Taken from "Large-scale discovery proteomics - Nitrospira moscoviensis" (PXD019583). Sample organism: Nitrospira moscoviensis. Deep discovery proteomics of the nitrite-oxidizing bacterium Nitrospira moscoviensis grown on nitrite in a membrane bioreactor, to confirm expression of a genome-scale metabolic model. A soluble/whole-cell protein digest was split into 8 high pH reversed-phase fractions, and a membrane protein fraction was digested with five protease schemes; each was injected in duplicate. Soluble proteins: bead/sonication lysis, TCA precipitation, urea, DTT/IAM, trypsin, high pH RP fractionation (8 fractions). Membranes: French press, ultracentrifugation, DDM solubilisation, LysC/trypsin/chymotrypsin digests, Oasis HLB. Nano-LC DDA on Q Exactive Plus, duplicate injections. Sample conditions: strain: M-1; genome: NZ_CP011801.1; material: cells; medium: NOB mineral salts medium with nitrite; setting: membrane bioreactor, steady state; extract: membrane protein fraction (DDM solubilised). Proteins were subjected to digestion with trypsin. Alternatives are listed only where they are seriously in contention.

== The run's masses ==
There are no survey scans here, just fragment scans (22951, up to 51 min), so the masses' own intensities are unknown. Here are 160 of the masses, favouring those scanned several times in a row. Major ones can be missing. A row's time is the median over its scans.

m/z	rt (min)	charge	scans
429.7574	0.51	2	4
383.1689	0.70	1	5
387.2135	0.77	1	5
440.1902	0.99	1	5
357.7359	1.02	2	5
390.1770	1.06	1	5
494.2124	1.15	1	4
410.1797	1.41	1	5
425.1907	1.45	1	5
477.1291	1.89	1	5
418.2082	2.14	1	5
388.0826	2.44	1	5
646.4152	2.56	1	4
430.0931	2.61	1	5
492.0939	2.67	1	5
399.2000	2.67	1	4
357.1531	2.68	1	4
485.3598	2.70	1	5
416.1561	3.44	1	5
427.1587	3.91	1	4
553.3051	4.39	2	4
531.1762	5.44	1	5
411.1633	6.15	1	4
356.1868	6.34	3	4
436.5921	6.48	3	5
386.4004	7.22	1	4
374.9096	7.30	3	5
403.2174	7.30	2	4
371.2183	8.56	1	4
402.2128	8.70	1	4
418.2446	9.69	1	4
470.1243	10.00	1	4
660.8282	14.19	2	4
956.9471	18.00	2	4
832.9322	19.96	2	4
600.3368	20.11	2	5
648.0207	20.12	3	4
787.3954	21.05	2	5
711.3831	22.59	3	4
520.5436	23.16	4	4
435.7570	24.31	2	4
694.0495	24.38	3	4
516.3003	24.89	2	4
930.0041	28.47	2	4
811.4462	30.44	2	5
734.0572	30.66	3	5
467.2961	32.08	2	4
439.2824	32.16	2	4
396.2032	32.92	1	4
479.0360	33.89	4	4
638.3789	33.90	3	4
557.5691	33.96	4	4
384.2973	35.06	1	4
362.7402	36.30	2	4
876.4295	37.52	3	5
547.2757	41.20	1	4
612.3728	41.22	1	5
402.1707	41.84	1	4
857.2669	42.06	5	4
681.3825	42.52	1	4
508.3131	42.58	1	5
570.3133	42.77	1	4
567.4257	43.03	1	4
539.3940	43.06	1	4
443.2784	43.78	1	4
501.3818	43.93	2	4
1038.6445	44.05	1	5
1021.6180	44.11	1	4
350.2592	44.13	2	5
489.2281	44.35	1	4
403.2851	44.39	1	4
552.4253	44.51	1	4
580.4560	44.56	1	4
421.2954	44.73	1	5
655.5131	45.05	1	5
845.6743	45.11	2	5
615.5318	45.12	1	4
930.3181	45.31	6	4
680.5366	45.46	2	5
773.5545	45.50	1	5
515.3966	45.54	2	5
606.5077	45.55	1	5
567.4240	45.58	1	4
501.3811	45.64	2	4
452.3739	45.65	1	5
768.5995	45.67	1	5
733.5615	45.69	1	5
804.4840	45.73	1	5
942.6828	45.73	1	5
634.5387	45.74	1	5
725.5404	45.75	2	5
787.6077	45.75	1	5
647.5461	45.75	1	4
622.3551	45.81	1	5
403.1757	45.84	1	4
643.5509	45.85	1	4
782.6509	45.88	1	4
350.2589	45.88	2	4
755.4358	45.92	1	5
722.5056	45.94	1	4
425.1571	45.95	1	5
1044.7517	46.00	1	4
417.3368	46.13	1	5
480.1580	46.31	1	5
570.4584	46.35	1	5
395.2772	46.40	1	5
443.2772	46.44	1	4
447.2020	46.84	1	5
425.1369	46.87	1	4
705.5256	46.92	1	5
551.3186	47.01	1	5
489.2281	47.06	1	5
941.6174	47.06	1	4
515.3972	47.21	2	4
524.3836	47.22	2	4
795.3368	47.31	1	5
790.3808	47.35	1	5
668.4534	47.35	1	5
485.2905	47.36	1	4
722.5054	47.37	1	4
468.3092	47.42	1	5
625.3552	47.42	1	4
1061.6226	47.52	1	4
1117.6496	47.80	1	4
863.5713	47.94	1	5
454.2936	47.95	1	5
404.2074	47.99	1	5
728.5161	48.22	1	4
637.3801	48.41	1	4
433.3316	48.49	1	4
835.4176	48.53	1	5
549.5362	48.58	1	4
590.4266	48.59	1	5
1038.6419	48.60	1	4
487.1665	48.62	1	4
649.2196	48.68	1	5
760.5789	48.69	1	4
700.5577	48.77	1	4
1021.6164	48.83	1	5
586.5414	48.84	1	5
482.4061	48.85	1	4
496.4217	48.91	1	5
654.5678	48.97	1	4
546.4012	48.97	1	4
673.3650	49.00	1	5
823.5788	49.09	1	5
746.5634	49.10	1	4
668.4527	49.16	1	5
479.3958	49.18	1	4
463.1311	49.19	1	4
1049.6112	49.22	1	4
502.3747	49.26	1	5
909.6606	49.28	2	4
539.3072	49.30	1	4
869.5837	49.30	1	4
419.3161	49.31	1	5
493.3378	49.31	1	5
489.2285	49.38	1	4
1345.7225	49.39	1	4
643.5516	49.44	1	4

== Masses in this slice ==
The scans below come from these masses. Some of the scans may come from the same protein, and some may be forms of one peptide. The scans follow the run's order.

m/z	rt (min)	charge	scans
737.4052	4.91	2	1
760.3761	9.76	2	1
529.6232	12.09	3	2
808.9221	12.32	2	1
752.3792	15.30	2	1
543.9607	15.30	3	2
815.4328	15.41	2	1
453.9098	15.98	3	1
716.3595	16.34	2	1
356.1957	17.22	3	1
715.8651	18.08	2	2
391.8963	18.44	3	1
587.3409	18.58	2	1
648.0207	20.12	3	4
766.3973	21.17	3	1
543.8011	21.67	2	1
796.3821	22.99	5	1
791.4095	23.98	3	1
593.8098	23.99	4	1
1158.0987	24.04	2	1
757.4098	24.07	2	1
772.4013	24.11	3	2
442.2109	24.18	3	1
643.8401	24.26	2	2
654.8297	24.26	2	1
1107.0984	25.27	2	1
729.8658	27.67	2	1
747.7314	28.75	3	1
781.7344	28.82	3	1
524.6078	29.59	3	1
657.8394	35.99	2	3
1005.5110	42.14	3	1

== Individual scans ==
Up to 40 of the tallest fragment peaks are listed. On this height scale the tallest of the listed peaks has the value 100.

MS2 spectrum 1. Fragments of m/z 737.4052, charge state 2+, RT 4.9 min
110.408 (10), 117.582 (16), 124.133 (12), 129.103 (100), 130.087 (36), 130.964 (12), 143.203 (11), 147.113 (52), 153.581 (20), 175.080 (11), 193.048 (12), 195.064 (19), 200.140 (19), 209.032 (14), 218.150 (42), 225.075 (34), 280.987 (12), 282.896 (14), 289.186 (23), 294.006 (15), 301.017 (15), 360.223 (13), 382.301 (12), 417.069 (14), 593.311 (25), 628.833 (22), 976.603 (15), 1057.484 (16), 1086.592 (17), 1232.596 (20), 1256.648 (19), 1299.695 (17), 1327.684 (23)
Best candidate: KLETARQESAAAAK
Certainty: good
Could also be: n/a
Source protein: OmpA-like domain-containing protein (NITMOv2_2507, A0A0K2GD97)
Fragment annotation: {"129.103": "y1-18", "130.087": "y1-17", "147.113": "y1", "200.140": "y2-18", "218.150": "y2", "289.186": "y3", "360.223": "y4", "593.311": "b11^2+", "628.833": "b12^2+", "1256.648": "b12", "1299.695": "a13", "1327.684": "b13"}

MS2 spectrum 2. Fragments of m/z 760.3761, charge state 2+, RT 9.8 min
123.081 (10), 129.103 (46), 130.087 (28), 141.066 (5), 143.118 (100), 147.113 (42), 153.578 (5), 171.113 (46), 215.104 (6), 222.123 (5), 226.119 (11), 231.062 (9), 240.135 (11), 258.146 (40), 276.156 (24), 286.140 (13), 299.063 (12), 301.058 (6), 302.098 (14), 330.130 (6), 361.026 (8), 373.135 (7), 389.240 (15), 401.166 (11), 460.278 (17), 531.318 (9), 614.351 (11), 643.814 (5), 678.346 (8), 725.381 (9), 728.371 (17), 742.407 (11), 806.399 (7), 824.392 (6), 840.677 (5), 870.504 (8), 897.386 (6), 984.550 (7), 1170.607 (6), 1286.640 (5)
Best candidate: AVDDANKQM[+15.9949]AALEK
Certainty: firm
Could also be: n/a
Source protein: OmpA-like domain-containing protein (NITMOv2_2507, A0A0K2GD97)
Fragment annotation: {"129.103": "y1-18", "130.087": "y1-17", "143.118": "a2", "147.113": "y1", "171.113": "b2", "215.104": "int(VD)", "231.062": "int(DD)", "258.146": "a3", "276.156": "y2", "286.140": "b3", "302.098": "int(DDA)", "330.130": "int(VDD)", "389.240": "y3", "401.166": "b4", "460.278": "y4", "531.318": "y5", "614.351": "y6-64", "678.346": "y6", "742.407": "y7-64", "824.392": "b8-18", "870.504": "y8-64", "984.550": "y9-64", "1170.607": "y11-64"}

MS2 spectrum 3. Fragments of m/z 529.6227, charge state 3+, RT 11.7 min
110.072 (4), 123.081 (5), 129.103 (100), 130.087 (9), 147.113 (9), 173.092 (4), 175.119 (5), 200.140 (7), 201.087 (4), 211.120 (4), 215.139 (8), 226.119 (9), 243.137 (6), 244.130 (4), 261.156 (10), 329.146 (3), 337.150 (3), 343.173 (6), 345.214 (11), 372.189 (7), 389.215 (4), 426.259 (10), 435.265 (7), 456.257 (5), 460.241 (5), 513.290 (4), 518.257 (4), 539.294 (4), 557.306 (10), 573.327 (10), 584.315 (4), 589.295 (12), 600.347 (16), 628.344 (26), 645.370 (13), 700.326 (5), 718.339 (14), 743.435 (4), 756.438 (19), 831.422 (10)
Best candidate: ARDLTAKLEAEQNK
Certainty: firm
Could also be: n/a
Source protein: OmpA-like domain-containing protein (NITMOv2_2507, A0A0K2GD97)
Fragment annotation: {"129.103": "y1-18", "130.087": "y1-17", "147.113": "y1", "173.092": "int(TA)", "200.140": "int(AK)", "201.087": "int(EA)", "211.120": "b2-17", "215.139": "int(LT)", "243.137": "int(LE)", "244.130": "y2-17", "261.156": "y2", "329.146": "int(AEQ)", "343.173": "b3", "372.189": "y3-17", "389.215": "y3", "426.259": "b8-18^2+", "435.265": "b8^2+", "456.257": "b4", "518.257": "y4", "539.294": "b5-18", "557.306": "b5", "589.295": "y5", "600.347": "a6", "628.344": "b6", "700.326": "y6-18", "718.339": "y6", "756.438": "b7", "831.422": "y7"}

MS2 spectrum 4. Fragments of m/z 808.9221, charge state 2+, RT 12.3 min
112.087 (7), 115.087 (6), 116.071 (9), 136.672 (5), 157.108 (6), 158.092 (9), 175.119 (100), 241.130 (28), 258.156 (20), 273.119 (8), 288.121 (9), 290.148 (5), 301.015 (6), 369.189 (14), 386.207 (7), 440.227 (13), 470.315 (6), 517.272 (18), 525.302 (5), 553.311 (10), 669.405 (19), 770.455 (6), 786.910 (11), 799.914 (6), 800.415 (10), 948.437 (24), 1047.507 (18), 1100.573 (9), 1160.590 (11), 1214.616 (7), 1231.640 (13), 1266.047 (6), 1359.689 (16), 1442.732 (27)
Best candidate: TRQALVTSNENLDR
Certainty: firm
Could also be: n/a
Source protein: OmpA-like domain-containing protein (NITMOv2_2507, A0A0K2GD97)
Fragment annotation: {"112.087": "immonium R-17", "157.108": "y1-18", "158.092": "y1-17", "175.119": "y1", "241.130": "b2-17", "258.156": "b2", "273.119": "y2-17", "290.148": "y2", "369.189": "b3-17", "440.227": "b4-17", "517.272": "y4", "553.311": "b5-17", "669.405": "b6", "770.455": "b7", "799.914": "prec-18^2+", "800.415": "prec-17^2+", "948.437": "y8", "1047.507": "y9", "1100.573": "b10", "1160.590": "y10", "1214.616": "b11", "1231.640": "y11", "1359.689": "y12", "1442.732": "b13"}

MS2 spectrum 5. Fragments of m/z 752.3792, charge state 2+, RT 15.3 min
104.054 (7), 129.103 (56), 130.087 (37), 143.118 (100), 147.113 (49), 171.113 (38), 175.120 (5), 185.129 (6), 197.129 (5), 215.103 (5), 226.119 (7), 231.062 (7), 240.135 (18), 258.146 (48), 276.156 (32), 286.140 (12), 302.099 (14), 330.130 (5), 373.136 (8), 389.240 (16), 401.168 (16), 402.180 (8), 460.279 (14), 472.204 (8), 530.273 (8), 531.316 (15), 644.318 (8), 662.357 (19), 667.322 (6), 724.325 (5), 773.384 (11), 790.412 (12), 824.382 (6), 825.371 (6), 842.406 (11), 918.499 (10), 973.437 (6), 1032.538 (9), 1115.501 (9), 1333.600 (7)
Compared with scan 2, the neutral mass is about 15.99 Da lighter. Shared peaks include scan 2's b2, b3, b4, y1, y2, y3, y4 and y5. Shifted by that mass: scan 2's y6 to 662.357.
Best candidate: AVDDANKQMAALEK
Certainty: firm
Could also be: n/a
Source protein: OmpA-like domain-containing protein (NITMOv2_2507, A0A0K2GD97)
Fragment annotation: {"104.054": "immonium M", "129.103": "y1-18", "130.087": "y1-17", "143.118": "a2", "147.113": "y1", "171.113": "b2", "185.129": "int(AL)", "215.103": "int(VD)", "231.062": "int(DD)", "258.146": "a3", "276.156": "y2", "286.140": "b3", "302.099": "int(DDA)", "330.130": "int(VDD)", "389.240": "y3", "401.168": "b4", "402.180": "int(QMAA)", "460.279": "y4", "472.204": "b5", "531.316": "y5", "662.357": "y6", "667.322": "y12^2+", "773.384": "y7-17", "790.412": "y7", "824.382": "b8-18", "825.371": "b8-17", "842.406": "b8", "918.499": "y8", "973.437": "b9", "1032.538": "y9", "1115.501": "b11"}

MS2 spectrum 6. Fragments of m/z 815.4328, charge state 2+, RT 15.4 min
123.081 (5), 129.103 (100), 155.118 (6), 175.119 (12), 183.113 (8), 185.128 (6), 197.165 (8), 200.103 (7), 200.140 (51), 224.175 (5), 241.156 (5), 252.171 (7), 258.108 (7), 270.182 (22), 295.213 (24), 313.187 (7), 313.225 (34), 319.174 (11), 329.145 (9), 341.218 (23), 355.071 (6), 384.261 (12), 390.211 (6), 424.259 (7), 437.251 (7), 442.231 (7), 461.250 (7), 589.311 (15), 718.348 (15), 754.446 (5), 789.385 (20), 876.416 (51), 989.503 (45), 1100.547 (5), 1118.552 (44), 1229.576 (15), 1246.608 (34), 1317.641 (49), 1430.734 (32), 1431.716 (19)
Best candidate: AKLAQELSAEQAAGSR
Certainty: firm
Could also be: n/a
Source protein: OmpA-like domain-containing protein (NITMOv2_2507, A0A0K2GD97)
Fragment annotation: {"175.119": "y1", "183.113": "b2-17", "185.128": "int(LA)", "200.103": "int(AQ)", "200.140": "b2", "258.108": "int(QE)", "295.213": "b3-18", "313.187": "int(LAQ)", "313.225": "b3", "319.174": "y3", "329.145": "int(AQE)", "384.261": "b4", "390.211": "y4", "442.231": "int(LAQE)", "461.250": "y5", "589.311": "y6", "718.348": "y7", "754.446": "b7", "789.385": "y8", "876.416": "y9", "989.503": "y10", "1100.547": "y11-18", "1118.552": "y11", "1229.576": "y12-17", "1246.608": "y12", "1317.641": "y13", "1430.734": "y14"}

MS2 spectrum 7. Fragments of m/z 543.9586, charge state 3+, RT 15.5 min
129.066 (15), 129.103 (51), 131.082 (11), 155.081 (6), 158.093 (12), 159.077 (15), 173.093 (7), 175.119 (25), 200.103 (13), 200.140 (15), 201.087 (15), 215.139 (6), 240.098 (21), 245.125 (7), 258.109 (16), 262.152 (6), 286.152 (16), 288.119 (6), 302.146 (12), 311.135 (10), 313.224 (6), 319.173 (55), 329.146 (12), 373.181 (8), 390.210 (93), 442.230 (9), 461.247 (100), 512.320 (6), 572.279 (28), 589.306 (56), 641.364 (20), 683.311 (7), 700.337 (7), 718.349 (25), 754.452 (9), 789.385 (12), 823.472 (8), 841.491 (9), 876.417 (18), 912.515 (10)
Same neutral mass as scan 6, in a different charge state and at about the same time. Recurring here: scan 6's y1, y3, y4, y5, y6, y7, y8 and y9.
Best candidate: AKLAQELSAEQAAGSR
Certainty: firm
Could also be: n/a
Source protein: OmpA-like domain-containing protein (NITMOv2_2507, A0A0K2GD97)
Fragment annotation: {"129.066": "int(AG)", "131.082": "int(SA-28)", "158.093": "y1-17", "159.077": "int(SA)", "173.093": "int(AE-28)", "175.119": "y1", "200.103": "int(AQ)", "200.140": "b2", "201.087": "int(AE)", "240.098": "int(QE-18)", "245.125": "y2-17", "258.109": "int(QE)", "262.152": "y2", "286.152": "y6-18^2+", "288.119": "int(SAE)", "302.146": "y3-17", "311.135": "int(AQE-18)", "313.224": "b3", "319.173": "y3", "329.146": "int(AQE)", "373.181": "y4-17", "390.210": "y4", "442.230": "int(LAQE)", "461.247": "y5", "512.320": "b5", "572.279": "y6-17", "589.306": "y6", "641.364": "b6", "700.337": "y7-18", "718.349": "y7", "754.452": "b7", "789.385": "y8", "823.472": "b8-18", "876.417": "y9", "912.515": "b9"}

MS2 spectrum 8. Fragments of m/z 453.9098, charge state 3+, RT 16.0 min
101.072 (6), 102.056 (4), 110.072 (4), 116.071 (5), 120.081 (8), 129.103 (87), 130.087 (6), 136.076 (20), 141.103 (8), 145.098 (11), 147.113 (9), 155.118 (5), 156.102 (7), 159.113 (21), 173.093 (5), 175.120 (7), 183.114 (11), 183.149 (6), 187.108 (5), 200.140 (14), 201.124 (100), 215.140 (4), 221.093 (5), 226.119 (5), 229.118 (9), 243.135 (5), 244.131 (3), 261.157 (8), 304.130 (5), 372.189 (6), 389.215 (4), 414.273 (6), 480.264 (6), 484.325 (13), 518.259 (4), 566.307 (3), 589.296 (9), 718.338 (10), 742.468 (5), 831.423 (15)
Against scan 3, this peptide measures about 227.14 Da lighter. Recurring here: that scan's y1, y2, y3, y4, y5, y6 and y7. Moved by the same mass: that scan's b4 to 229.118 (b2 here).
Best candidate: DLTAKLEAEQNK
Certainty: firm
Could also be: n/a
Source protein: OmpA-like domain-containing protein (NITMOv2_2507, A0A0K2GD97)
Fragment annotation: {"101.072": "immonium Q", "102.056": "immonium E", "129.103": "y1-18", "130.087": "y1-17", "145.098": "int(TA-28)", "147.113": "y1", "173.093": "int(TA)", "200.140": "int(AK)", "201.124": "a2", "215.140": "int(LT)", "229.118": "b2", "243.135": "int(LE)", "244.131": "y2-17", "261.157": "y2", "372.189": "y3-17", "389.215": "y3", "414.273": "int(LTAK)", "480.264": "y8^2+", "518.259": "y4", "566.307": "y10^2+", "589.296": "y5", "718.338": "y6", "831.423": "y7"}

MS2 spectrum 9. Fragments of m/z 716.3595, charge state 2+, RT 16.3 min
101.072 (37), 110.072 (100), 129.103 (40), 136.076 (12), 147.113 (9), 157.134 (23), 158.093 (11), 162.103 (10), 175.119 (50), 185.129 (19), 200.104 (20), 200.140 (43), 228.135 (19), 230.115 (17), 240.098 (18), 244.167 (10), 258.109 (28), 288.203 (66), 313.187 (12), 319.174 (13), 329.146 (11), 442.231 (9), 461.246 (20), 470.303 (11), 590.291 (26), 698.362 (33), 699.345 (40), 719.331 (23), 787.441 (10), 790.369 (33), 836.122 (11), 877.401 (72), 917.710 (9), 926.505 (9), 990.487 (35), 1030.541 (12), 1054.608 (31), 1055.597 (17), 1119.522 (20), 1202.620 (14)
Relative to scan 6, this peptide measures about 198.15 Da lighter. Recurring here: scan 6's y1, y3 and y5.
Best candidate: LAQELSAEQ[+0.9840]AAGSR
Certainty: firm
Could also be: n/a
Source protein: OmpA-like domain-containing protein (NITMOv2_2507, A0A0K2GD97)
Fragment annotation: {"101.072": "immonium Q", "157.134": "a2", "158.093": "y1-17", "175.119": "y1", "185.129": "b2", "200.104": "int(AAG)", "313.187": "b3", "319.174": "y3", "329.146": "int(AQE)", "442.231": "b4", "461.246": "y5", "590.291": "y6", "719.331": "y7", "790.369": "y8", "877.401": "y9", "990.487": "y10", "1119.522": "y11"}

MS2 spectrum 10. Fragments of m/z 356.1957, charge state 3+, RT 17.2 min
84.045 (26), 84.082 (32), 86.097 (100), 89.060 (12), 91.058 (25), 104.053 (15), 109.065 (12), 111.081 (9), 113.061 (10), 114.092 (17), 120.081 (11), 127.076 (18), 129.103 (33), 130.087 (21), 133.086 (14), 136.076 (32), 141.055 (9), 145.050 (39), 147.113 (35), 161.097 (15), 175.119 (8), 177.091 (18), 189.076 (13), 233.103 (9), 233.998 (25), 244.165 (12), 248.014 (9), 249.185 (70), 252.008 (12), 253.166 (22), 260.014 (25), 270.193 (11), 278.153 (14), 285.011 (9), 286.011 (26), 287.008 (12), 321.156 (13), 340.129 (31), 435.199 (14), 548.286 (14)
Best candidate: LRYDQLMK
Certainty: firm
Could also be: n/a
Source protein: NADH-quinone oxidoreductase subunit H (nuoH, A0A0K2G7P7)
Fragment annotation: {"84.045": "immonium Q-17", "84.082": "immonium K-17", "86.097": "immonium L/I", "104.053": "immonium M", "129.103": "y1-18", "130.087": "y1-17", "136.076": "immonium Y", "147.113": "y1", "253.166": "b2-17", "270.193": "b2", "278.153": "y2", "435.199": "int(RYD)", "548.286": "b4"}

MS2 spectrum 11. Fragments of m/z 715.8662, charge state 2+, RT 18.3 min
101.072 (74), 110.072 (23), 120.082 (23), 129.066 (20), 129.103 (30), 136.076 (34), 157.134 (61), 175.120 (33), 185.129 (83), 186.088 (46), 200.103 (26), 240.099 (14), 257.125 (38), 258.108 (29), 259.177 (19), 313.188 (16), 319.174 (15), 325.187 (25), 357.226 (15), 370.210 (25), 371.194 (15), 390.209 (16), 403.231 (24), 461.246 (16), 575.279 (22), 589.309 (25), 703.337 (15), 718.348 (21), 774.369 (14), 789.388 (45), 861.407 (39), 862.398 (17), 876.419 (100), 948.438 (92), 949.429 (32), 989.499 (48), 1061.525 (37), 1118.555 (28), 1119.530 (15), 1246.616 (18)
Relative to scan 9, the neutral mass is about 0.99 Da lighter. Shared peaks include that scan's b2, b3, y1, y3 and y5. Shifted by that mass: that scan's y6 to 589.309, y7 to 718.348, y8 to 789.388, y9 to 876.419, y10 to 989.499.
Best candidate: LAQELSAEQAAGSR
Certainty: firm
Could also be: n/a
Source protein: OmpA-like domain-containing protein (NITMOv2_2507, A0A0K2GD97)
Fragment annotation: {"101.072": "immonium Q", "129.066": "int(AG)", "157.134": "a2", "175.120": "y1", "185.129": "b2", "200.103": "int(AQ)", "240.099": "int(QE-18)", "258.108": "int(QE)", "313.188": "b3", "319.174": "y3", "371.194": "int(QEL)", "390.209": "y4", "461.246": "y5", "589.309": "y6", "718.348": "y7", "789.388": "y8", "876.419": "y9", "989.499": "y10", "1118.555": "y11", "1246.616": "y12"}

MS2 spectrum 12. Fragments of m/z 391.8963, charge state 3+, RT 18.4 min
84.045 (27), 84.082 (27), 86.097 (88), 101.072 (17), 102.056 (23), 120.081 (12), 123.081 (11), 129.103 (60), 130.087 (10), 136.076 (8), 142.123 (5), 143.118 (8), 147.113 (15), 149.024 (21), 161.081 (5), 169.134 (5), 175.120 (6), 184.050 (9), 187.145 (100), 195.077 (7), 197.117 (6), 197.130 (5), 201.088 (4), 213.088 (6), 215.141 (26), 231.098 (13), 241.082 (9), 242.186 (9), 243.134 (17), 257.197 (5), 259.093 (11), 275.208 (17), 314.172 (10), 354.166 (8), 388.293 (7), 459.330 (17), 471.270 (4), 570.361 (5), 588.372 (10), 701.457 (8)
Best candidate: TLEELEALKK
Certainty: firm
Could also be: n/a
Source protein: OmpA-like domain-containing protein (NITMOv2_2507, A0A0K2GD97)
Fragment annotation: {"84.045": "immonium E-18", "84.082": "immonium K-17", "86.097": "immonium L/I", "102.056": "immonium E", "129.103": "y1-18", "130.087": "y1-17", "147.113": "y1", "187.145": "a2", "197.130": "b2-18", "201.088": "int(EA)", "215.141": "b2", "231.098": "int(EE-28)", "241.082": "int(EE-18)", "242.186": "int(LK)", "243.134": "int(LE)", "257.197": "y2-18", "259.093": "int(EE)", "275.208": "y2", "314.172": "int(LEA)", "388.293": "y3", "459.330": "y4", "471.270": "y8-18^2+", "570.361": "y5-18", "588.372": "y5", "701.457": "y6"}

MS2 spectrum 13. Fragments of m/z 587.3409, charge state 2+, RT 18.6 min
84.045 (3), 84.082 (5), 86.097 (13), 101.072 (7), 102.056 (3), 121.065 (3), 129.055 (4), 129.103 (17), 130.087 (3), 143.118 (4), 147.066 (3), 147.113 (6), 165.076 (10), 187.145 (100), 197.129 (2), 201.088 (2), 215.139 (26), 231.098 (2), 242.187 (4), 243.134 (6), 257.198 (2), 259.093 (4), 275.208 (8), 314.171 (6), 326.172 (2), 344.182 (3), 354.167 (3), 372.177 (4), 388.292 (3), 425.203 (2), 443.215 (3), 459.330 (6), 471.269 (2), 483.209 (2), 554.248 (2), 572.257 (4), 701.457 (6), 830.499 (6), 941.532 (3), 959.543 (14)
The same neutral mass as scan 12, in a different charge state and at about the same time. Shared peaks include scan 12's b2, y1, y2, y3, y4 and y6.
Best candidate: TLEELEALKK
Certainty: firm
Could also be: n/a
Source protein: OmpA-like domain-containing protein (NITMOv2_2507, A0A0K2GD97)
Fragment annotation: {"84.045": "immonium E-18", "84.082": "immonium K-17", "86.097": "immonium L/I", "102.056": "immonium E", "129.103": "y1-18", "130.087": "y1-17", "147.113": "y1", "187.145": "a2", "197.129": "b2-18", "201.088": "int(EA)", "215.139": "b2", "231.098": "int(EE-28)", "242.187": "int(LK)", "243.134": "int(LE)", "257.198": "y2-18", "259.093": "int(EE)", "275.208": "y2", "314.171": "int(LEA)", "326.172": "b3-18", "344.182": "b3", "354.167": "int(LEE-18)", "372.177": "int(LEE)", "388.292": "y3", "443.215": "int(ELEA)", "459.330": "y4", "471.269": "y8-18^2+", "701.457": "y6", "830.499": "y7", "941.532": "y8-18", "959.543": "y8"}

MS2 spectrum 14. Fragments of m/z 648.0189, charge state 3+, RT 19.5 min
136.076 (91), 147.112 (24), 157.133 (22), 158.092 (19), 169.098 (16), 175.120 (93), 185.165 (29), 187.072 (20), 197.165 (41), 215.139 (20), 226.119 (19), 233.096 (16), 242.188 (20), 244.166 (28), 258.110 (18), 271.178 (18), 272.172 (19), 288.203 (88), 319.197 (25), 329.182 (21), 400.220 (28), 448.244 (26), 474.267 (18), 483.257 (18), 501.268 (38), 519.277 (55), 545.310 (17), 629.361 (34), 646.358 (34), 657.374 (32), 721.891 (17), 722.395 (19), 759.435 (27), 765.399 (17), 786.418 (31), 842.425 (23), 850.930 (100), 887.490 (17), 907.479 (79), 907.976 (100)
Best candidate: KLEEEARQAQITAGELR
Certainty: firm
Could also be: n/a
Source protein: OmpA-like domain-containing protein (NITMOv2_2507, A0A0K2GD97)
Fragment annotation: {"158.092": "y1-17", "175.120": "y1", "187.072": "int(GE)", "215.139": "int(IT)", "242.188": "b2", "258.110": "int(AGE)", "271.178": "y2-17", "288.203": "y2", "400.220": "y3-17", "474.267": "y4", "519.277": "b9-18^2+", "545.310": "y5", "646.358": "y6", "657.374": "y12^2+", "721.891": "y13^2+", "722.395": "y13^2+ M+1", "759.435": "y7", "786.418": "y14^2+", "842.425": "y15-17^2+", "850.930": "y15^2+", "887.490": "y8", "907.479": "y16^2+", "907.976": "y16^2+ M+1"}

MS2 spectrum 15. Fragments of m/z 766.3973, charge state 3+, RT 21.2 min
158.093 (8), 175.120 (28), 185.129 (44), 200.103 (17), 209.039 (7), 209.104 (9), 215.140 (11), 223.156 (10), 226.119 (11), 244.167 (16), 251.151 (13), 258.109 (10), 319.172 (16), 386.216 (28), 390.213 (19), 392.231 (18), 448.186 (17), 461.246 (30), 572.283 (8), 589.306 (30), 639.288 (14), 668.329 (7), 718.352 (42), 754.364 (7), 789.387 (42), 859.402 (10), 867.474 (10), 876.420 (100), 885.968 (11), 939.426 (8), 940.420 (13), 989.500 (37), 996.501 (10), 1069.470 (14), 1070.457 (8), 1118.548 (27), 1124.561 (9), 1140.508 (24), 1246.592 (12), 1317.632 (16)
Relative to scan 7, the neutral mass is about 667.32 Da heavier. The peaks in common include that scan's y1, y3, y4, y5, y6, y7, y8 and y9. Shifted by that mass: that scan's b2 to 867.474 (b8 here).
Best candidate: ALED[-18.0106]EKAKLAQELSAEQAAGSR
Certainty: tentative
Could also be: ALEDE[-18.0106]KAKLAQELSAEQAAGSR (speculative); ALE[-18.0106]DEKAKLAQELSAEQAAGSR (speculative)
Too few site-determining ions to place the modification firmly.
Source protein: OmpA-like domain-containing protein (NITMOv2_2507, A0A0K2GD97)
Fragment annotation under the best match: {"158.093": "y1-17", "175.120": "y1", "185.129": "b2", "200.103": "int(AQ)", "258.109": "int(QE)", "319.172": "y3", "390.213": "y4", "461.246": "y5", "572.283": "y6-17", "589.306": "y6", "668.329": "b6", "718.352": "y7", "789.387": "y8", "859.402": "y9-17", "867.474": "b8", "876.420": "y9", "989.500": "y10", "1118.548": "y11", "1246.592": "y12", "1317.632": "y13"}

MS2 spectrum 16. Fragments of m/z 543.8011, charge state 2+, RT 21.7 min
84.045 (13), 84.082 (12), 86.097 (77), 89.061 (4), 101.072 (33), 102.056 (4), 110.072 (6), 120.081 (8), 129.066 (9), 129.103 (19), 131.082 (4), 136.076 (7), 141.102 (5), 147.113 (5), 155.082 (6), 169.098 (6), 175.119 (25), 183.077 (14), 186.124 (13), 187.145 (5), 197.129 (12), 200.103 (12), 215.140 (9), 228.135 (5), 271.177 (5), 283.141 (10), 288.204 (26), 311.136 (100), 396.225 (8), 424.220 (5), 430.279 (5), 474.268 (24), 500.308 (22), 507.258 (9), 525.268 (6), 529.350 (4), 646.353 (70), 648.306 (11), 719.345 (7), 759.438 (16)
Relative to scan 14, this peptide measures about 855.45 Da lighter. Shared peaks include scan 14's y1, y2, y4, y6 and y7.
Best candidate: QAQITAGELR
Certainty: firm
Could also be: n/a
Source protein: OmpA-like domain-containing protein (NITMOv2_2507, A0A0K2GD97)
Fragment annotation: {"84.045": "immonium E-18", "86.097": "immonium L/I", "101.072": "a1", "102.056": "immonium E", "129.066": "int(AG)", "175.119": "y1", "183.077": "b2-17", "187.145": "int(IT-28)", "197.129": "int(IT-18)", "200.103": "b2", "215.140": "int(IT)", "271.177": "y2-17", "288.204": "y2", "311.136": "b3-17", "424.220": "b4-17", "474.268": "y4", "525.268": "b5-17", "646.353": "y6", "759.438": "y7"}

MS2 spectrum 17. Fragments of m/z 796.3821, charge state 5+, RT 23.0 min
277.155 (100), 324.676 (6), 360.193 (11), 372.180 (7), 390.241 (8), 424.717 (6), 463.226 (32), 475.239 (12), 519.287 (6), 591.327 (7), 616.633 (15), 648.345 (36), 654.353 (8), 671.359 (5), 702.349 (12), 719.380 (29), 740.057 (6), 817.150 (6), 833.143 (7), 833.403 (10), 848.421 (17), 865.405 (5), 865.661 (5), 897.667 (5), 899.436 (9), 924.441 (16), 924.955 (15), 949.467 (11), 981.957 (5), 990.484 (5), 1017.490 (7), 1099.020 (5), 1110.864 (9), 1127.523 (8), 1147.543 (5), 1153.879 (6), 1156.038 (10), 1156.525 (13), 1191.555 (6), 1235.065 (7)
Best candidate: no reliable match

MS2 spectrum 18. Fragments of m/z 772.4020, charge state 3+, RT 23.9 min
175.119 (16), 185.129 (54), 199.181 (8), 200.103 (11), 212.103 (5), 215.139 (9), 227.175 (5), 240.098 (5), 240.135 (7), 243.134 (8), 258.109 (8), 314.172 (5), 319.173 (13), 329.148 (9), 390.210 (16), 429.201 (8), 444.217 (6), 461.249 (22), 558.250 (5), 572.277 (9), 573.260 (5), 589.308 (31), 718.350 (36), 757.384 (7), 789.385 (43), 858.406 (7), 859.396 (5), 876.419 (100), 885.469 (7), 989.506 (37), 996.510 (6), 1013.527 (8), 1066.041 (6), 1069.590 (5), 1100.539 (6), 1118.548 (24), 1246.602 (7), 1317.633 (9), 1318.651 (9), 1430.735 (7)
Relative to scan 7, this peptide measures about 685.33 Da heavier. Recurring here: that scan's y1, y3, y4, y5, y6, y7, y8 and y9. Moved by the same mass: that scan's b2 to 885.469 (b8 here).
Best candidate: ALEDEKAKLAQELSAEQAAGSR
Certainty: firm
Could also be: n/a
Source protein: OmpA-like domain-containing protein (NITMOv2_2507, A0A0K2GD97)
Fragment annotation: {"175.119": "y1", "185.129": "b2", "200.103": "int(AQ)", "215.139": "int(LE-28)", "240.098": "int(QE-18)", "243.134": "int(LE)", "258.109": "int(QE)", "314.172": "b3", "319.173": "y3", "329.148": "int(AQE)", "390.210": "y4", "429.201": "b4", "444.217": "y5-17", "461.249": "y5", "572.277": "y6-17", "589.308": "y6", "718.350": "y7", "757.384": "b7", "789.385": "y8", "858.406": "y9-18", "859.396": "y9-17", "876.419": "y9", "885.469": "b8", "989.506": "y10", "1066.041": "y20^2+", "1069.590": "b10", "1100.539": "y11-18", "1118.548": "y11", "1246.602": "y12", "1317.633": "y13", "1430.735": "y14"}

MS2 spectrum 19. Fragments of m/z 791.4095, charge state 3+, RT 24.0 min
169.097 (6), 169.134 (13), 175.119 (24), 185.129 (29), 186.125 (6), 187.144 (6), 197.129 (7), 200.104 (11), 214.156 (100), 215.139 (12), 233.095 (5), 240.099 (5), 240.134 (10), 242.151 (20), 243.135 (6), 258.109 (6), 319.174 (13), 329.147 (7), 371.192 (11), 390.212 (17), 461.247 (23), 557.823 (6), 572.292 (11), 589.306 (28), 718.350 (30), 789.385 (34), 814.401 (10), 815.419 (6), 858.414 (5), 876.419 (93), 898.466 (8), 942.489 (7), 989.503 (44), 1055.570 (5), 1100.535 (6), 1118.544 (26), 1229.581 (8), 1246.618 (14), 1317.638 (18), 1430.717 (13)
Compared with scan 18, this peptide measures about 57.02 Da heavier. Recurring here: scan 18's y7, y8, y9, y10, y11, y12, y13 and y14. Moved by the same mass: scan 18's b2 to 242.151, b3 to 371.192, b7 to 814.401, b8 to 942.489.
Best candidate: [+57.0215]-ALEDEKAKLAQELSAEQAAGSR
Certainty: fair
Could also be: n/a
Source protein: OmpA-like domain-containing protein (NITMOv2_2507, A0A0K2GD97), if the peptide is right
Fragment annotation: {"175.119": "y1", "185.129": "int(LA)", "200.104": "int(AQ)", "214.156": "a2", "215.139": "int(LE-28)", "240.099": "int(QE-18)", "242.151": "b2", "243.135": "int(LE)", "258.109": "int(QE)", "319.174": "y3", "329.147": "int(AQE)", "371.192": "b3", "390.212": "y4", "461.247": "y5", "589.306": "y6", "718.350": "y7", "789.385": "y8", "814.401": "b7", "858.414": "y9-18", "876.419": "y9", "942.489": "b8", "989.503": "y10", "1055.570": "b9", "1100.535": "y11-18", "1118.544": "y11", "1229.581": "y12-17", "1246.618": "y12", "1317.638": "y13", "1430.717": "y14"}

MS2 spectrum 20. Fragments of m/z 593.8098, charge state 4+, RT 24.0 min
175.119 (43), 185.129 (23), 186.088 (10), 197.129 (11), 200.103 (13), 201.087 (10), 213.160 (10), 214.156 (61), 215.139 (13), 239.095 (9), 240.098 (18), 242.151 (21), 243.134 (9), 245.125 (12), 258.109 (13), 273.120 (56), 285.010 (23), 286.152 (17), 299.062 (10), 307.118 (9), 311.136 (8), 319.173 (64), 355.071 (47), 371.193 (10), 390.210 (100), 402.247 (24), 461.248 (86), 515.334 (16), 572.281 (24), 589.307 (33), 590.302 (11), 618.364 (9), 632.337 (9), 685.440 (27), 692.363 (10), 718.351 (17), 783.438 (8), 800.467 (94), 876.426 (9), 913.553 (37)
Best candidate: [+57.0215]-ALEDEKAKLAQELSAEQAAGSR
Certainty: speculative
Could also be: n/a
Source protein: OmpA-like domain-containing protein (NITMOv2_2507, A0A0K2GD97), if the peptide is right
Fragment annotation: {"175.119": "y1", "185.129": "int(LA)", "200.103": "int(AQ)", "201.087": "int(AE)", "214.156": "a2", "215.139": "int(LE-28)", "240.098": "int(QE-18)", "242.151": "b2", "243.134": "int(LE)", "245.125": "y2-17", "258.109": "int(QE)", "286.152": "y6-18^2+", "319.173": "y3", "371.193": "b3", "390.210": "y4", "461.248": "y5", "572.281": "y6-17", "589.307": "y6", "692.363": "b12^2+", "718.351": "y7", "876.426": "y9"}

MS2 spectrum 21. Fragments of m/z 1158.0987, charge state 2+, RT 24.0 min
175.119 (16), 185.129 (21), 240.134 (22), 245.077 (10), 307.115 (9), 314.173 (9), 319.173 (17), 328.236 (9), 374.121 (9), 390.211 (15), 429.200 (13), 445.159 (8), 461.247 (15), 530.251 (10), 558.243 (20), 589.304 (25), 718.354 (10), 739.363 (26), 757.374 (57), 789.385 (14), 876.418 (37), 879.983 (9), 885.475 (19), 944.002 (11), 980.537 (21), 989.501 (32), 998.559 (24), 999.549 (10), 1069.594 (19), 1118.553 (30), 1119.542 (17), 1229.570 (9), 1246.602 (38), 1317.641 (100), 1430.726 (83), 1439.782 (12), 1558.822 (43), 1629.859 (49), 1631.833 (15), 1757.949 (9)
The same neutral mass as scan 18, in a different charge state and at about the same time. The peaks in common include that scan's y7, y8, y9, y10, y11, y12, y13 and y14.
Best candidate: ALEDEKAKLAQELSAEQAAGSR
Certainty: firm
Could also be: n/a
Source protein: OmpA-like domain-containing protein (NITMOv2_2507, A0A0K2GD97)
Fragment annotation: {"175.119": "y1", "185.129": "b2", "245.077": "int(ED)", "314.173": "b3", "319.173": "y3", "328.236": "int(KAK)", "374.121": "int(EDE)", "390.211": "y4", "429.200": "b4", "461.247": "y5", "530.251": "a5", "558.243": "b5", "589.304": "y6", "718.354": "y7", "739.363": "b7-18", "757.374": "b7", "789.385": "y8", "876.418": "y9", "885.475": "b8", "944.002": "y18^2+", "980.537": "b9-18", "989.501": "y10", "998.559": "b9", "1069.594": "b10", "1118.553": "y11", "1229.570": "y12-17", "1246.602": "y12", "1317.641": "y13", "1430.726": "y14", "1439.782": "b13", "1558.822": "y15", "1629.859": "y16", "1757.949": "y17"}

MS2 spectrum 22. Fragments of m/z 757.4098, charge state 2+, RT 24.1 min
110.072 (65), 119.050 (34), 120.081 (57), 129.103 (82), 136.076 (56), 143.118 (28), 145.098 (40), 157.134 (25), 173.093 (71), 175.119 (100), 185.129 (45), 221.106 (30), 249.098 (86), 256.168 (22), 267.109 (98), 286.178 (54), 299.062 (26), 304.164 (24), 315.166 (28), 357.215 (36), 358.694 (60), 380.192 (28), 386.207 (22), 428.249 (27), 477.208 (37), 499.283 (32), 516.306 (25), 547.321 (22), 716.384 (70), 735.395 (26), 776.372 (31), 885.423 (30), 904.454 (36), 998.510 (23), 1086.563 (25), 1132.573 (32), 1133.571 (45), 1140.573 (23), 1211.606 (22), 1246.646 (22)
Best candidate: TAIAAALADAENRAR
Certainty: firm
Could also be: n/a
Source protein: OmpA-like domain-containing protein (NITMOv2_2507, A0A0K2GD97)
Fragment annotation: {"145.098": "a2", "173.093": "b2", "175.119": "y1", "256.168": "int(AIA)", "286.178": "b3", "357.215": "b4", "428.249": "b5", "499.283": "b6", "516.306": "y4", "716.384": "y6", "885.423": "y8-17", "998.510": "b11", "1086.563": "y10", "1140.573": "y11-17", "1211.606": "y12-17"}

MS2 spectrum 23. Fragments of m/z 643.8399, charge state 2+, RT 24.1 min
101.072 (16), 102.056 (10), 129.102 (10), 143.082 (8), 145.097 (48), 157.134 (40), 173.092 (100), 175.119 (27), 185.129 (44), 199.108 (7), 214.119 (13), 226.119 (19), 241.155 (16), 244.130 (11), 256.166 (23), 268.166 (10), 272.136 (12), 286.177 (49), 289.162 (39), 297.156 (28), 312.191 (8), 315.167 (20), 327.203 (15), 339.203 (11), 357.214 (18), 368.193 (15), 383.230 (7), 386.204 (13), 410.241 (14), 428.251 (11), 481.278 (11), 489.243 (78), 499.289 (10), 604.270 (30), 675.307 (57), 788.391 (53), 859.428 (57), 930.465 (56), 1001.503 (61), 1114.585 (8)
Against scan 22, the neutral mass is about 227.14 Da lighter. Recurring here: scan 22's b2, b3, b4, b5, b6 and y1. Shifted by that mass: that scan's y4 to 289.162 (y2 here), y6 to 489.243 (y4 here), y10 to 859.428 (y8 here).
Best candidate: TAIAAALADAENR
Certainty: firm
Could also be: n/a
Source protein: OmpA-like domain-containing protein (NITMOv2_2507, A0A0K2GD97)
Fragment annotation: {"102.056": "immonium E", "143.082": "int(AA)", "145.097": "a2", "157.134": "int(AI-28)", "173.092": "b2", "175.119": "y1", "185.129": "int(AI)", "214.119": "int(AAA)", "256.166": "int(AIA)", "268.166": "b3-18", "272.136": "y2-17", "286.177": "b3", "289.162": "y2", "327.203": "int(AIAA)", "339.203": "b4-18", "357.214": "b4", "410.241": "b5-18", "428.251": "b5", "481.278": "b6-18", "489.243": "y4", "499.289": "b6", "604.270": "y5", "675.307": "y6", "788.391": "y7", "859.428": "y8", "930.465": "y9", "1001.503": "y10", "1114.585": "y11"}

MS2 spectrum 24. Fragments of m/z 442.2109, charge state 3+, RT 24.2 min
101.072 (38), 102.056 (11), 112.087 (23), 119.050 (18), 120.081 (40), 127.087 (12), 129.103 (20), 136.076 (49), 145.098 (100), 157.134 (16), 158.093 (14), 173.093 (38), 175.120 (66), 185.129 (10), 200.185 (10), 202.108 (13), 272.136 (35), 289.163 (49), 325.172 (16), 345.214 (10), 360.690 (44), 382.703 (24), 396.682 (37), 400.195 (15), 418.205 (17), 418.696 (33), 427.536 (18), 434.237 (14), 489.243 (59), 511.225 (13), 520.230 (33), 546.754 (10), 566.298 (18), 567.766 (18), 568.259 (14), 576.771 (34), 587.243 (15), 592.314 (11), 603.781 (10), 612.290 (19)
Against scan 23, this peptide measures about 37.95 Da heavier. Recurring here: scan 23's b2, y1, y2 and y4.
Best candidate: TAIAAALADAENR with a calcium ion in place of two protons (+37.947 Da); the site is not settled
Certainty: good
Could also be: n/a
Source protein: OmpA-like domain-containing protein (NITMOv2_2507, A0A0K2GD97)
Fragment annotation: {"102.056": "immonium E", "112.087": "immonium R-17", "145.098": "a2", "157.134": "int(AI-28)", "158.093": "y1-17", "173.093": "b2", "175.120": "y1", "185.129": "int(AI)", "272.136": "y2-17", "289.163": "y2", "400.195": "y3-18", "418.205": "y3", "489.243": "y4", "511.225": "y10-18^2+", "520.230": "y10^2+", "567.766": "y11-18^2+", "568.259": "y11-17^2+", "576.771": "y11^2+", "603.781": "y12-17^2+", "612.290": "y12^2+"}

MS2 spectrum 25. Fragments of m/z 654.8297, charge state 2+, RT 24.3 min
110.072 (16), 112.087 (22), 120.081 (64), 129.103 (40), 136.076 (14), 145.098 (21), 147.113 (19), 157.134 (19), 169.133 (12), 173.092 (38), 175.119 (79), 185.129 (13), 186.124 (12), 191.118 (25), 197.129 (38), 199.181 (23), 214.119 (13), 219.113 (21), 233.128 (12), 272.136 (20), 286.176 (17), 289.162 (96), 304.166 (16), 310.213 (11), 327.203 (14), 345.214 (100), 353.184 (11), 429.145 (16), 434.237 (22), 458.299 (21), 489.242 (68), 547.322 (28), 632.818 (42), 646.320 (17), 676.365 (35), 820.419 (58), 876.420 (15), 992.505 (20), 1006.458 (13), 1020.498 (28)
Best candidate: none found

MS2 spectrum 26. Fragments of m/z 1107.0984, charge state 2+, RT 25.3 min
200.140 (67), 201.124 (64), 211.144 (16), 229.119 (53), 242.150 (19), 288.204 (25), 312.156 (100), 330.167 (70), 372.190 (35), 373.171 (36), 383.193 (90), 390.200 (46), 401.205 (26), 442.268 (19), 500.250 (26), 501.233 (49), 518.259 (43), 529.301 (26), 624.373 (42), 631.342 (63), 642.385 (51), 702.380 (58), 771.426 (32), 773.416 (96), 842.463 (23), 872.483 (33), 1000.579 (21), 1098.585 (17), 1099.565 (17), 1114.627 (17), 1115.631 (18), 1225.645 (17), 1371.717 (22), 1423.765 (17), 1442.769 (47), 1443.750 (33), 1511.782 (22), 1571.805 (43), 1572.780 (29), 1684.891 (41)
Relative to scan 8, this peptide measures about 853.47 Da heavier. The peaks in common include scan 8's b2. Shifted by that mass: scan 8's y1 to 1000.579 (y9 here), y2 to 1114.627 (y10 here), y4 to 1371.717 (y12 here), y5 to 1442.769 (y13 here), y6 to 1571.805 (y14 here).
Best candidate: DLTAKLEAEQNKVAALQQDK
Certainty: firm
Could also be: n/a
Source protein: OmpA-like domain-containing protein (NITMOv2_2507, A0A0K2GD97)
Fragment annotation: {"200.140": "int(AK)", "201.124": "a2", "229.119": "b2", "242.150": "int(LQ)", "312.156": "b3-18", "330.167": "b3", "372.190": "y3-18", "373.171": "y3-17", "383.193": "b4-18", "390.200": "y3", "401.205": "b4", "442.268": "int(AKLE)", "500.250": "y4-18", "501.233": "y4-17", "518.259": "y4", "529.301": "b5", "624.373": "b6-18", "631.342": "y5", "642.385": "b6", "702.380": "y6", "771.426": "b7", "773.416": "y7", "842.463": "b8", "872.483": "y8", "1000.579": "y9", "1098.585": "prec-17^2+", "1099.565": "b10", "1114.627": "y10", "1115.631": "y10 M+1", "1225.645": "y11-17", "1371.717": "y12", "1442.769": "y13", "1571.805": "y14", "1684.891": "y15"}

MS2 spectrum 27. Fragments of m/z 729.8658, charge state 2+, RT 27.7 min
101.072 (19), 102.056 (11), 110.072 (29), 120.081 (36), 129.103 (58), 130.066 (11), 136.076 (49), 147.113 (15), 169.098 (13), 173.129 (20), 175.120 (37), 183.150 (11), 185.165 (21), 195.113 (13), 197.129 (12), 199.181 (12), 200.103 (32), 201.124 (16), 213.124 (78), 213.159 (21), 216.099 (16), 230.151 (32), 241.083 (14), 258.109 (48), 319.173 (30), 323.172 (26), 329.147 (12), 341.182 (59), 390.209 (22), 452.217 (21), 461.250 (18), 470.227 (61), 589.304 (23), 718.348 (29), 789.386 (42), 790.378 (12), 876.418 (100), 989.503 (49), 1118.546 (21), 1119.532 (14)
Against scan 11, the neutral mass is about 28.00 Da heavier. The peaks in common include that scan's y4, y5, y6, y7, y8, y9, y10 and y11. Shifted by that mass: that scan's b2 to 213.124, b3 to 341.182.
Best candidate: [+27.9949]-LAQELSAEQAAGSR
Certainty: fair
Could also be: n/a
Source protein: OmpA-like domain-containing protein (NITMOv2_2507, A0A0K2GD97), if the peptide is right
Fragment annotation: {"101.072": "immonium Q", "102.056": "immonium E", "173.129": "int(LS-28)", "175.120": "y1", "195.113": "b2-18", "200.103": "int(AQ)", "201.124": "int(LS)", "213.124": "b2", "216.099": "int(AGS)", "258.109": "int(QE)", "319.173": "y3", "323.172": "b3-18", "329.147": "int(AQE)", "341.182": "b3", "390.209": "y4", "452.217": "b4-18", "461.250": "y5", "470.227": "b4", "589.304": "y6", "718.348": "y7", "789.386": "y8", "876.418": "y9", "989.503": "y10", "1118.546": "y11"}

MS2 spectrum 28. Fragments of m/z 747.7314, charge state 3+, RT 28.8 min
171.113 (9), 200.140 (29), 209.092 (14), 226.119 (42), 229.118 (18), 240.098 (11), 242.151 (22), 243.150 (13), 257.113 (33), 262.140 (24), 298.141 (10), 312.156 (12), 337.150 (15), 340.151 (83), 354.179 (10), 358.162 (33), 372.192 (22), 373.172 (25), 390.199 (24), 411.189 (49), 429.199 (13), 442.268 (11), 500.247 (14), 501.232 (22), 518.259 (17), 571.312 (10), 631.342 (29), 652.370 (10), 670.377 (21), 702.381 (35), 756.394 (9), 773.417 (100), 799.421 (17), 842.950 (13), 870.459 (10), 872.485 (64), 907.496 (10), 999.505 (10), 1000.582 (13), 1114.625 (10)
Against scan 26, the neutral mass is about 27.99 Da heavier. The peaks in common include scan 26's y3, y4, y5, y6, y7, y8, y9 and y10. Shifted by that mass: that scan's b2 to 257.113, b3 to 358.162, b4 to 429.199, b6 to 670.377, b7 to 799.421.
Best candidate: [+27.9949]-DLTAKLEAEQNKVAALQQDK
Certainty: good
Could also be: n/a
Source protein: OmpA-like domain-containing protein (NITMOv2_2507, A0A0K2GD97)
Fragment annotation: {"171.113": "int(VA)", "200.140": "int(AK)", "229.118": "a2", "242.151": "int(LQ)", "257.113": "b2", "262.140": "y2", "340.151": "b3-18", "358.162": "b3", "372.192": "y3-18", "373.172": "y3-17", "390.199": "y3", "411.189": "b4-18", "429.199": "b4", "442.268": "int(AKLE)", "500.247": "y4-18", "501.232": "y4-17", "518.259": "y4", "631.342": "y5", "652.370": "b6-18", "670.377": "b6", "702.381": "y6", "756.394": "y7-17", "773.417": "y7", "799.421": "b7", "842.950": "y15^2+", "870.459": "b8", "872.485": "y8", "999.505": "b9", "1000.582": "y9", "1114.625": "y10"}

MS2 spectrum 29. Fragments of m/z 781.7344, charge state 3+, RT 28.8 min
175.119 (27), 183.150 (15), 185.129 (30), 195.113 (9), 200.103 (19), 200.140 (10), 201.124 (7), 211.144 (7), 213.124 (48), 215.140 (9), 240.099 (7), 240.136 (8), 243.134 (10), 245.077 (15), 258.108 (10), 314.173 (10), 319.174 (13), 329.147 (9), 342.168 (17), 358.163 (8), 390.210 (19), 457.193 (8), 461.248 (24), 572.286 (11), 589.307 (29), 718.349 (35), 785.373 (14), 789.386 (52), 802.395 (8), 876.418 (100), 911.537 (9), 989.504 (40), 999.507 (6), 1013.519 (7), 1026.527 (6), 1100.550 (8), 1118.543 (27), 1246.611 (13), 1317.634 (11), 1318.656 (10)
Compared with scan 18, this peptide measures about 28.00 Da heavier. Recurring here: scan 18's y6, y7, y8, y9, y10, y11, y12 and y13. Moved by the same mass: that scan's b2 to 213.124, b3 to 342.168, b4 to 457.193, b7 to 785.373.
Best candidate: [+27.9949]-ALEDEKAKLAQELSAEQAAGSR
Certainty: good
Could also be: n/a
Source protein: OmpA-like domain-containing protein (NITMOv2_2507, A0A0K2GD97)
Fragment annotation: {"175.119": "y1", "185.129": "a2", "195.113": "b2-18", "200.103": "int(AQ)", "200.140": "int(KA)", "201.124": "int(LS)", "213.124": "b2", "215.140": "int(LE-28)", "240.099": "int(QE-18)", "243.134": "int(LE)", "245.077": "int(ED)", "258.108": "int(QE)", "314.173": "a3", "319.174": "y3", "329.147": "int(AQE)", "342.168": "b3", "358.163": "int(LED)", "390.210": "y4", "457.193": "b4", "461.248": "y5", "589.307": "y6", "718.349": "y7", "785.373": "b7", "789.386": "y8", "876.418": "y9", "989.504": "y10", "1118.543": "y11", "1246.611": "y12", "1317.634": "y13"}

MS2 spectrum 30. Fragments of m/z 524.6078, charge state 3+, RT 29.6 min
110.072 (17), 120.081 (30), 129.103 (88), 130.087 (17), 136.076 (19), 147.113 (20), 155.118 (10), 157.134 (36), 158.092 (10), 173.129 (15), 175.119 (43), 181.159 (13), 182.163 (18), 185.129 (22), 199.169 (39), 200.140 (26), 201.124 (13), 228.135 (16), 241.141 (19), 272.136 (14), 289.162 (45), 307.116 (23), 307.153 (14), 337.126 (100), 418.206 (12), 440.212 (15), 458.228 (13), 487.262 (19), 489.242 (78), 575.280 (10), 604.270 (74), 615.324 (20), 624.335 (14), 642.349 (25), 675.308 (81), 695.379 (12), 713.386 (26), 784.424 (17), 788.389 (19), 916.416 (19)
Relative to scan 23, the neutral mass is about 285.14 Da heavier. The peaks in common include scan 23's y1, y2, y4, y5, y6 and y7. Moved by the same mass: that scan's b2 to 458.228 (b4 here), b4 to 642.349 (b6 here), b5 to 713.386 (b7 here), b6 to 784.424 (b8 here).
Best candidate: [+27.9949]-EKTAIAAALADAENR
Certainty: fair
Could also be: n/a
Source protein: OmpA-like domain-containing protein (NITMOv2_2507, A0A0K2GD97), if the peptide is right
Fragment annotation: {"157.134": "int(AI-28)", "158.092": "y1-17", "175.119": "y1", "185.129": "int(AI)", "272.136": "y2-17", "289.162": "y2", "418.206": "y3", "440.212": "b4-18", "458.228": "b4", "489.242": "y4", "604.270": "y5", "624.335": "b6-18", "642.349": "b6", "675.308": "y6", "695.379": "b7-18", "713.386": "b7", "784.424": "b8", "788.389": "y7"}

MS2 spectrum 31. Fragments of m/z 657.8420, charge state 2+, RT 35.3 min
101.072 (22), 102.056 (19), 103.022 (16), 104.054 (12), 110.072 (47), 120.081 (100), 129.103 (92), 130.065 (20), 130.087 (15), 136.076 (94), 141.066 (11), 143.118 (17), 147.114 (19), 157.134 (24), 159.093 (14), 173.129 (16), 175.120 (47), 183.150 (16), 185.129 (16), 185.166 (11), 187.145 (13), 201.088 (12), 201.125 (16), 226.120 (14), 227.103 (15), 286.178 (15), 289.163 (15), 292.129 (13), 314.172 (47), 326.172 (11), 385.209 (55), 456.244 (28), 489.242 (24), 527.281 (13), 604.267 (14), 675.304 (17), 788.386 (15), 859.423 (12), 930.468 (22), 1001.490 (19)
Compared with scan 23, the neutral mass is about 28.00 Da heavier. Shared peaks include scan 23's y2, y4, y5, y6, y7, y8, y9 and y10. Shifted by that mass: that scan's b3 to 314.172, b4 to 385.209, b5 to 456.244, b6 to 527.281.
Best candidate: [+27.9949]-TAIAAALADAENR
Certainty: good
Could also be: n/a
Source protein: OmpA-like domain-containing protein (NITMOv2_2507, A0A0K2GD97)
Fragment annotation: {"102.056": "a1", "175.120": "y1", "201.088": "b2", "286.178": "a3", "289.163": "y2", "314.172": "b3", "385.209": "b4", "456.244": "b5", "489.242": "y4", "527.281": "b6", "604.267": "y5", "675.304": "y6", "788.386": "y7", "859.423": "y8", "930.468": "y9", "1001.490": "y10"}

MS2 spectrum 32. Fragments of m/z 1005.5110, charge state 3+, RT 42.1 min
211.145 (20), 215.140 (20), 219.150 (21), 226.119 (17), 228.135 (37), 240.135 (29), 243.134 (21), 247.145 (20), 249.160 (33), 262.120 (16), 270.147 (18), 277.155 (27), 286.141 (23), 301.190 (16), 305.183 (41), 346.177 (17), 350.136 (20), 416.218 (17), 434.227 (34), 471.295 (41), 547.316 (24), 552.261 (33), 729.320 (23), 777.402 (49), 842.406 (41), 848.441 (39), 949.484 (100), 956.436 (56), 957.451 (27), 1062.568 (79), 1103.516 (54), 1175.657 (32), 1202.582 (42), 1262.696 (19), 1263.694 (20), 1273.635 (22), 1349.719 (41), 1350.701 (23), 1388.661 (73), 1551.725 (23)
Best candidate: ADGREEALNFVADYLSSLITATEIESAK selected as M+1
Certainty: firm
Could also be: n/a
Source protein: Uncharacterized protein (NITMOv2_0252, A0A0K2G6U1)
Fragment annotation: {"215.140": "int(IT)", "219.150": "int(FV-28)", "228.135": "int(LN)", "243.134": "int(EI)", "247.145": "int(FV)", "249.160": "int(YL-28)", "262.120": "int(NF)", "277.155": "int(YL)", "286.141": "int(VAD)", "305.183": "y3", "350.136": "int(ADY)", "416.218": "y4-18", "434.227": "y4", "547.316": "y5", "552.261": "b10^2+", "729.320": "b7", "777.402": "y7", "842.406": "b8", "848.441": "y8", "949.484": "y9", "956.436": "b9", "1062.568": "y10", "1103.516": "b10", "1175.657": "y11", "1202.582": "b11", "1262.696": "y12", "1263.694": "y12 M+1", "1273.635": "b12", "1349.719": "y13", "1388.661": "b13", "1551.725": "b14"}

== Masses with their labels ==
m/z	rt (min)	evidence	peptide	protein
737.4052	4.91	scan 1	KLETARQESAAAAK	OmpA-like domain-containing protein (A0A0K2GD97)
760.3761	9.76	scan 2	AVDDANKQM[+15.9949]AALEK	OmpA-like domain-containing protein (A0A0K2GD97)
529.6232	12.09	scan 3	ARDLTAKLEAEQNK	OmpA-like domain-containing protein (A0A0K2GD97)
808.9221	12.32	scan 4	TRQALVTSNENLDR	OmpA-like domain-containing protein (A0A0K2GD97)
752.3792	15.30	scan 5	AVDDANKQMAALEK	OmpA-like domain-containing protein (A0A0K2GD97)
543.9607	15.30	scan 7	AKLAQELSAEQAAGSR	OmpA-like domain-containing protein (A0A0K2GD97)
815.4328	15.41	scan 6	AKLAQELSAEQAAGSR	OmpA-like domain-containing protein (A0A0K2GD97)
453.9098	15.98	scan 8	DLTAKLEAEQNK	OmpA-like domain-containing protein (A0A0K2GD97)
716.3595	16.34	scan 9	LAQELSAEQ[+0.9840]AAGSR	OmpA-like domain-containing protein (A0A0K2GD97)
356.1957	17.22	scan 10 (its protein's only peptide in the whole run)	LRYDQLMK	nuoH (rests on one peptide)
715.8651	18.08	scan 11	LAQELSAEQAAGSR	OmpA-like domain-containing protein (A0A0K2GD97)
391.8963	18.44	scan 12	TLEELEALKK	OmpA-like domain-containing protein (A0A0K2GD97)
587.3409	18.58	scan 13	TLEELEALKK	OmpA-like domain-containing protein (A0A0K2GD97)
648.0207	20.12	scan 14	KLEEEARQAQITAGELR	OmpA-like domain-containing protein (A0A0K2GD97)
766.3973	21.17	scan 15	ALED[-18.0106]EKAKLAQELSAEQAAGSR (site uncertain)	OmpA-like domain-containing protein (A0A0K2GD97)
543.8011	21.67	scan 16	QAQITAGELR	OmpA-like domain-containing protein (A0A0K2GD97)
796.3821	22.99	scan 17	unassigned	-
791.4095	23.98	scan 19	[+57.0215]-ALEDEKAKLAQELSAEQAAGSR (uncertain)	OmpA-like domain-containing protein (A0A0K2GD97), if the peptide is right
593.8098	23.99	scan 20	[+57.0215]-ALEDEKAKLAQELSAEQAAGSR (only a guess)	OmpA-like domain-containing protein (A0A0K2GD97), if the peptide is right
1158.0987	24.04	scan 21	ALEDEKAKLAQELSAEQAAGSR	OmpA-like domain-containing protein (A0A0K2GD97)
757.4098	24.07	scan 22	TAIAAALADAENRAR	OmpA-like domain-containing protein (A0A0K2GD97)
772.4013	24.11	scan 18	ALEDEKAKLAQELSAEQAAGSR	OmpA-like domain-containing protein (A0A0K2GD97)
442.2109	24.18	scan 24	TAIAAALADAENR, carrying a calcium ion in place of two protons (+37.947 Da) at an undetermined site	OmpA-like domain-containing protein (A0A0K2GD97)
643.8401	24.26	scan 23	TAIAAALADAENR	OmpA-like domain-containing protein (A0A0K2GD97)
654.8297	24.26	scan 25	unassigned	-
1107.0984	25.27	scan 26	DLTAKLEAEQNKVAALQQDK	OmpA-like domain-containing protein (A0A0K2GD97)
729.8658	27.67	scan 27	[+27.9949]-LAQELSAEQAAGSR (uncertain)	OmpA-like domain-containing protein (A0A0K2GD97), if the peptide is right
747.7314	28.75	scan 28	[+27.9949]-DLTAKLEAEQNKVAALQQDK	OmpA-like domain-containing protein (A0A0K2GD97)
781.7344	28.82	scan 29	[+27.9949]-ALEDEKAKLAQELSAEQAAGSR	OmpA-like domain-containing protein (A0A0K2GD97)
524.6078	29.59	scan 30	[+27.9949]-EKTAIAAALADAENR (uncertain)	OmpA-like domain-containing protein (A0A0K2GD97), if the peptide is right
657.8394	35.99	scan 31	[+27.9949]-TAIAAALADAENR	OmpA-like domain-containing protein (A0A0K2GD97)
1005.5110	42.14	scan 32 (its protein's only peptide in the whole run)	ADGREEALNFVADYLSSLITATEIESAK selected as M+1	Uncharacterized protein (A0A0K2G6U1) (rests on one peptide)

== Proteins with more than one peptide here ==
- Scans 1, 2, 3, 4, 5, 6, 7, 8, 9, 11, 12, 13, 14, 15, 16, 18, 21, 22, 23, 24, 26, 28, 29 and 31: 14 peptides of OmpA-like domain-containing protein (NITMOv2_2507, A0A0K2GD97). These scans cover residues 28-37, 56-91, 105-121, 137-164 and 167-201 of its 513 residues. Scans 19, 20, 27 and 30 may belong here too.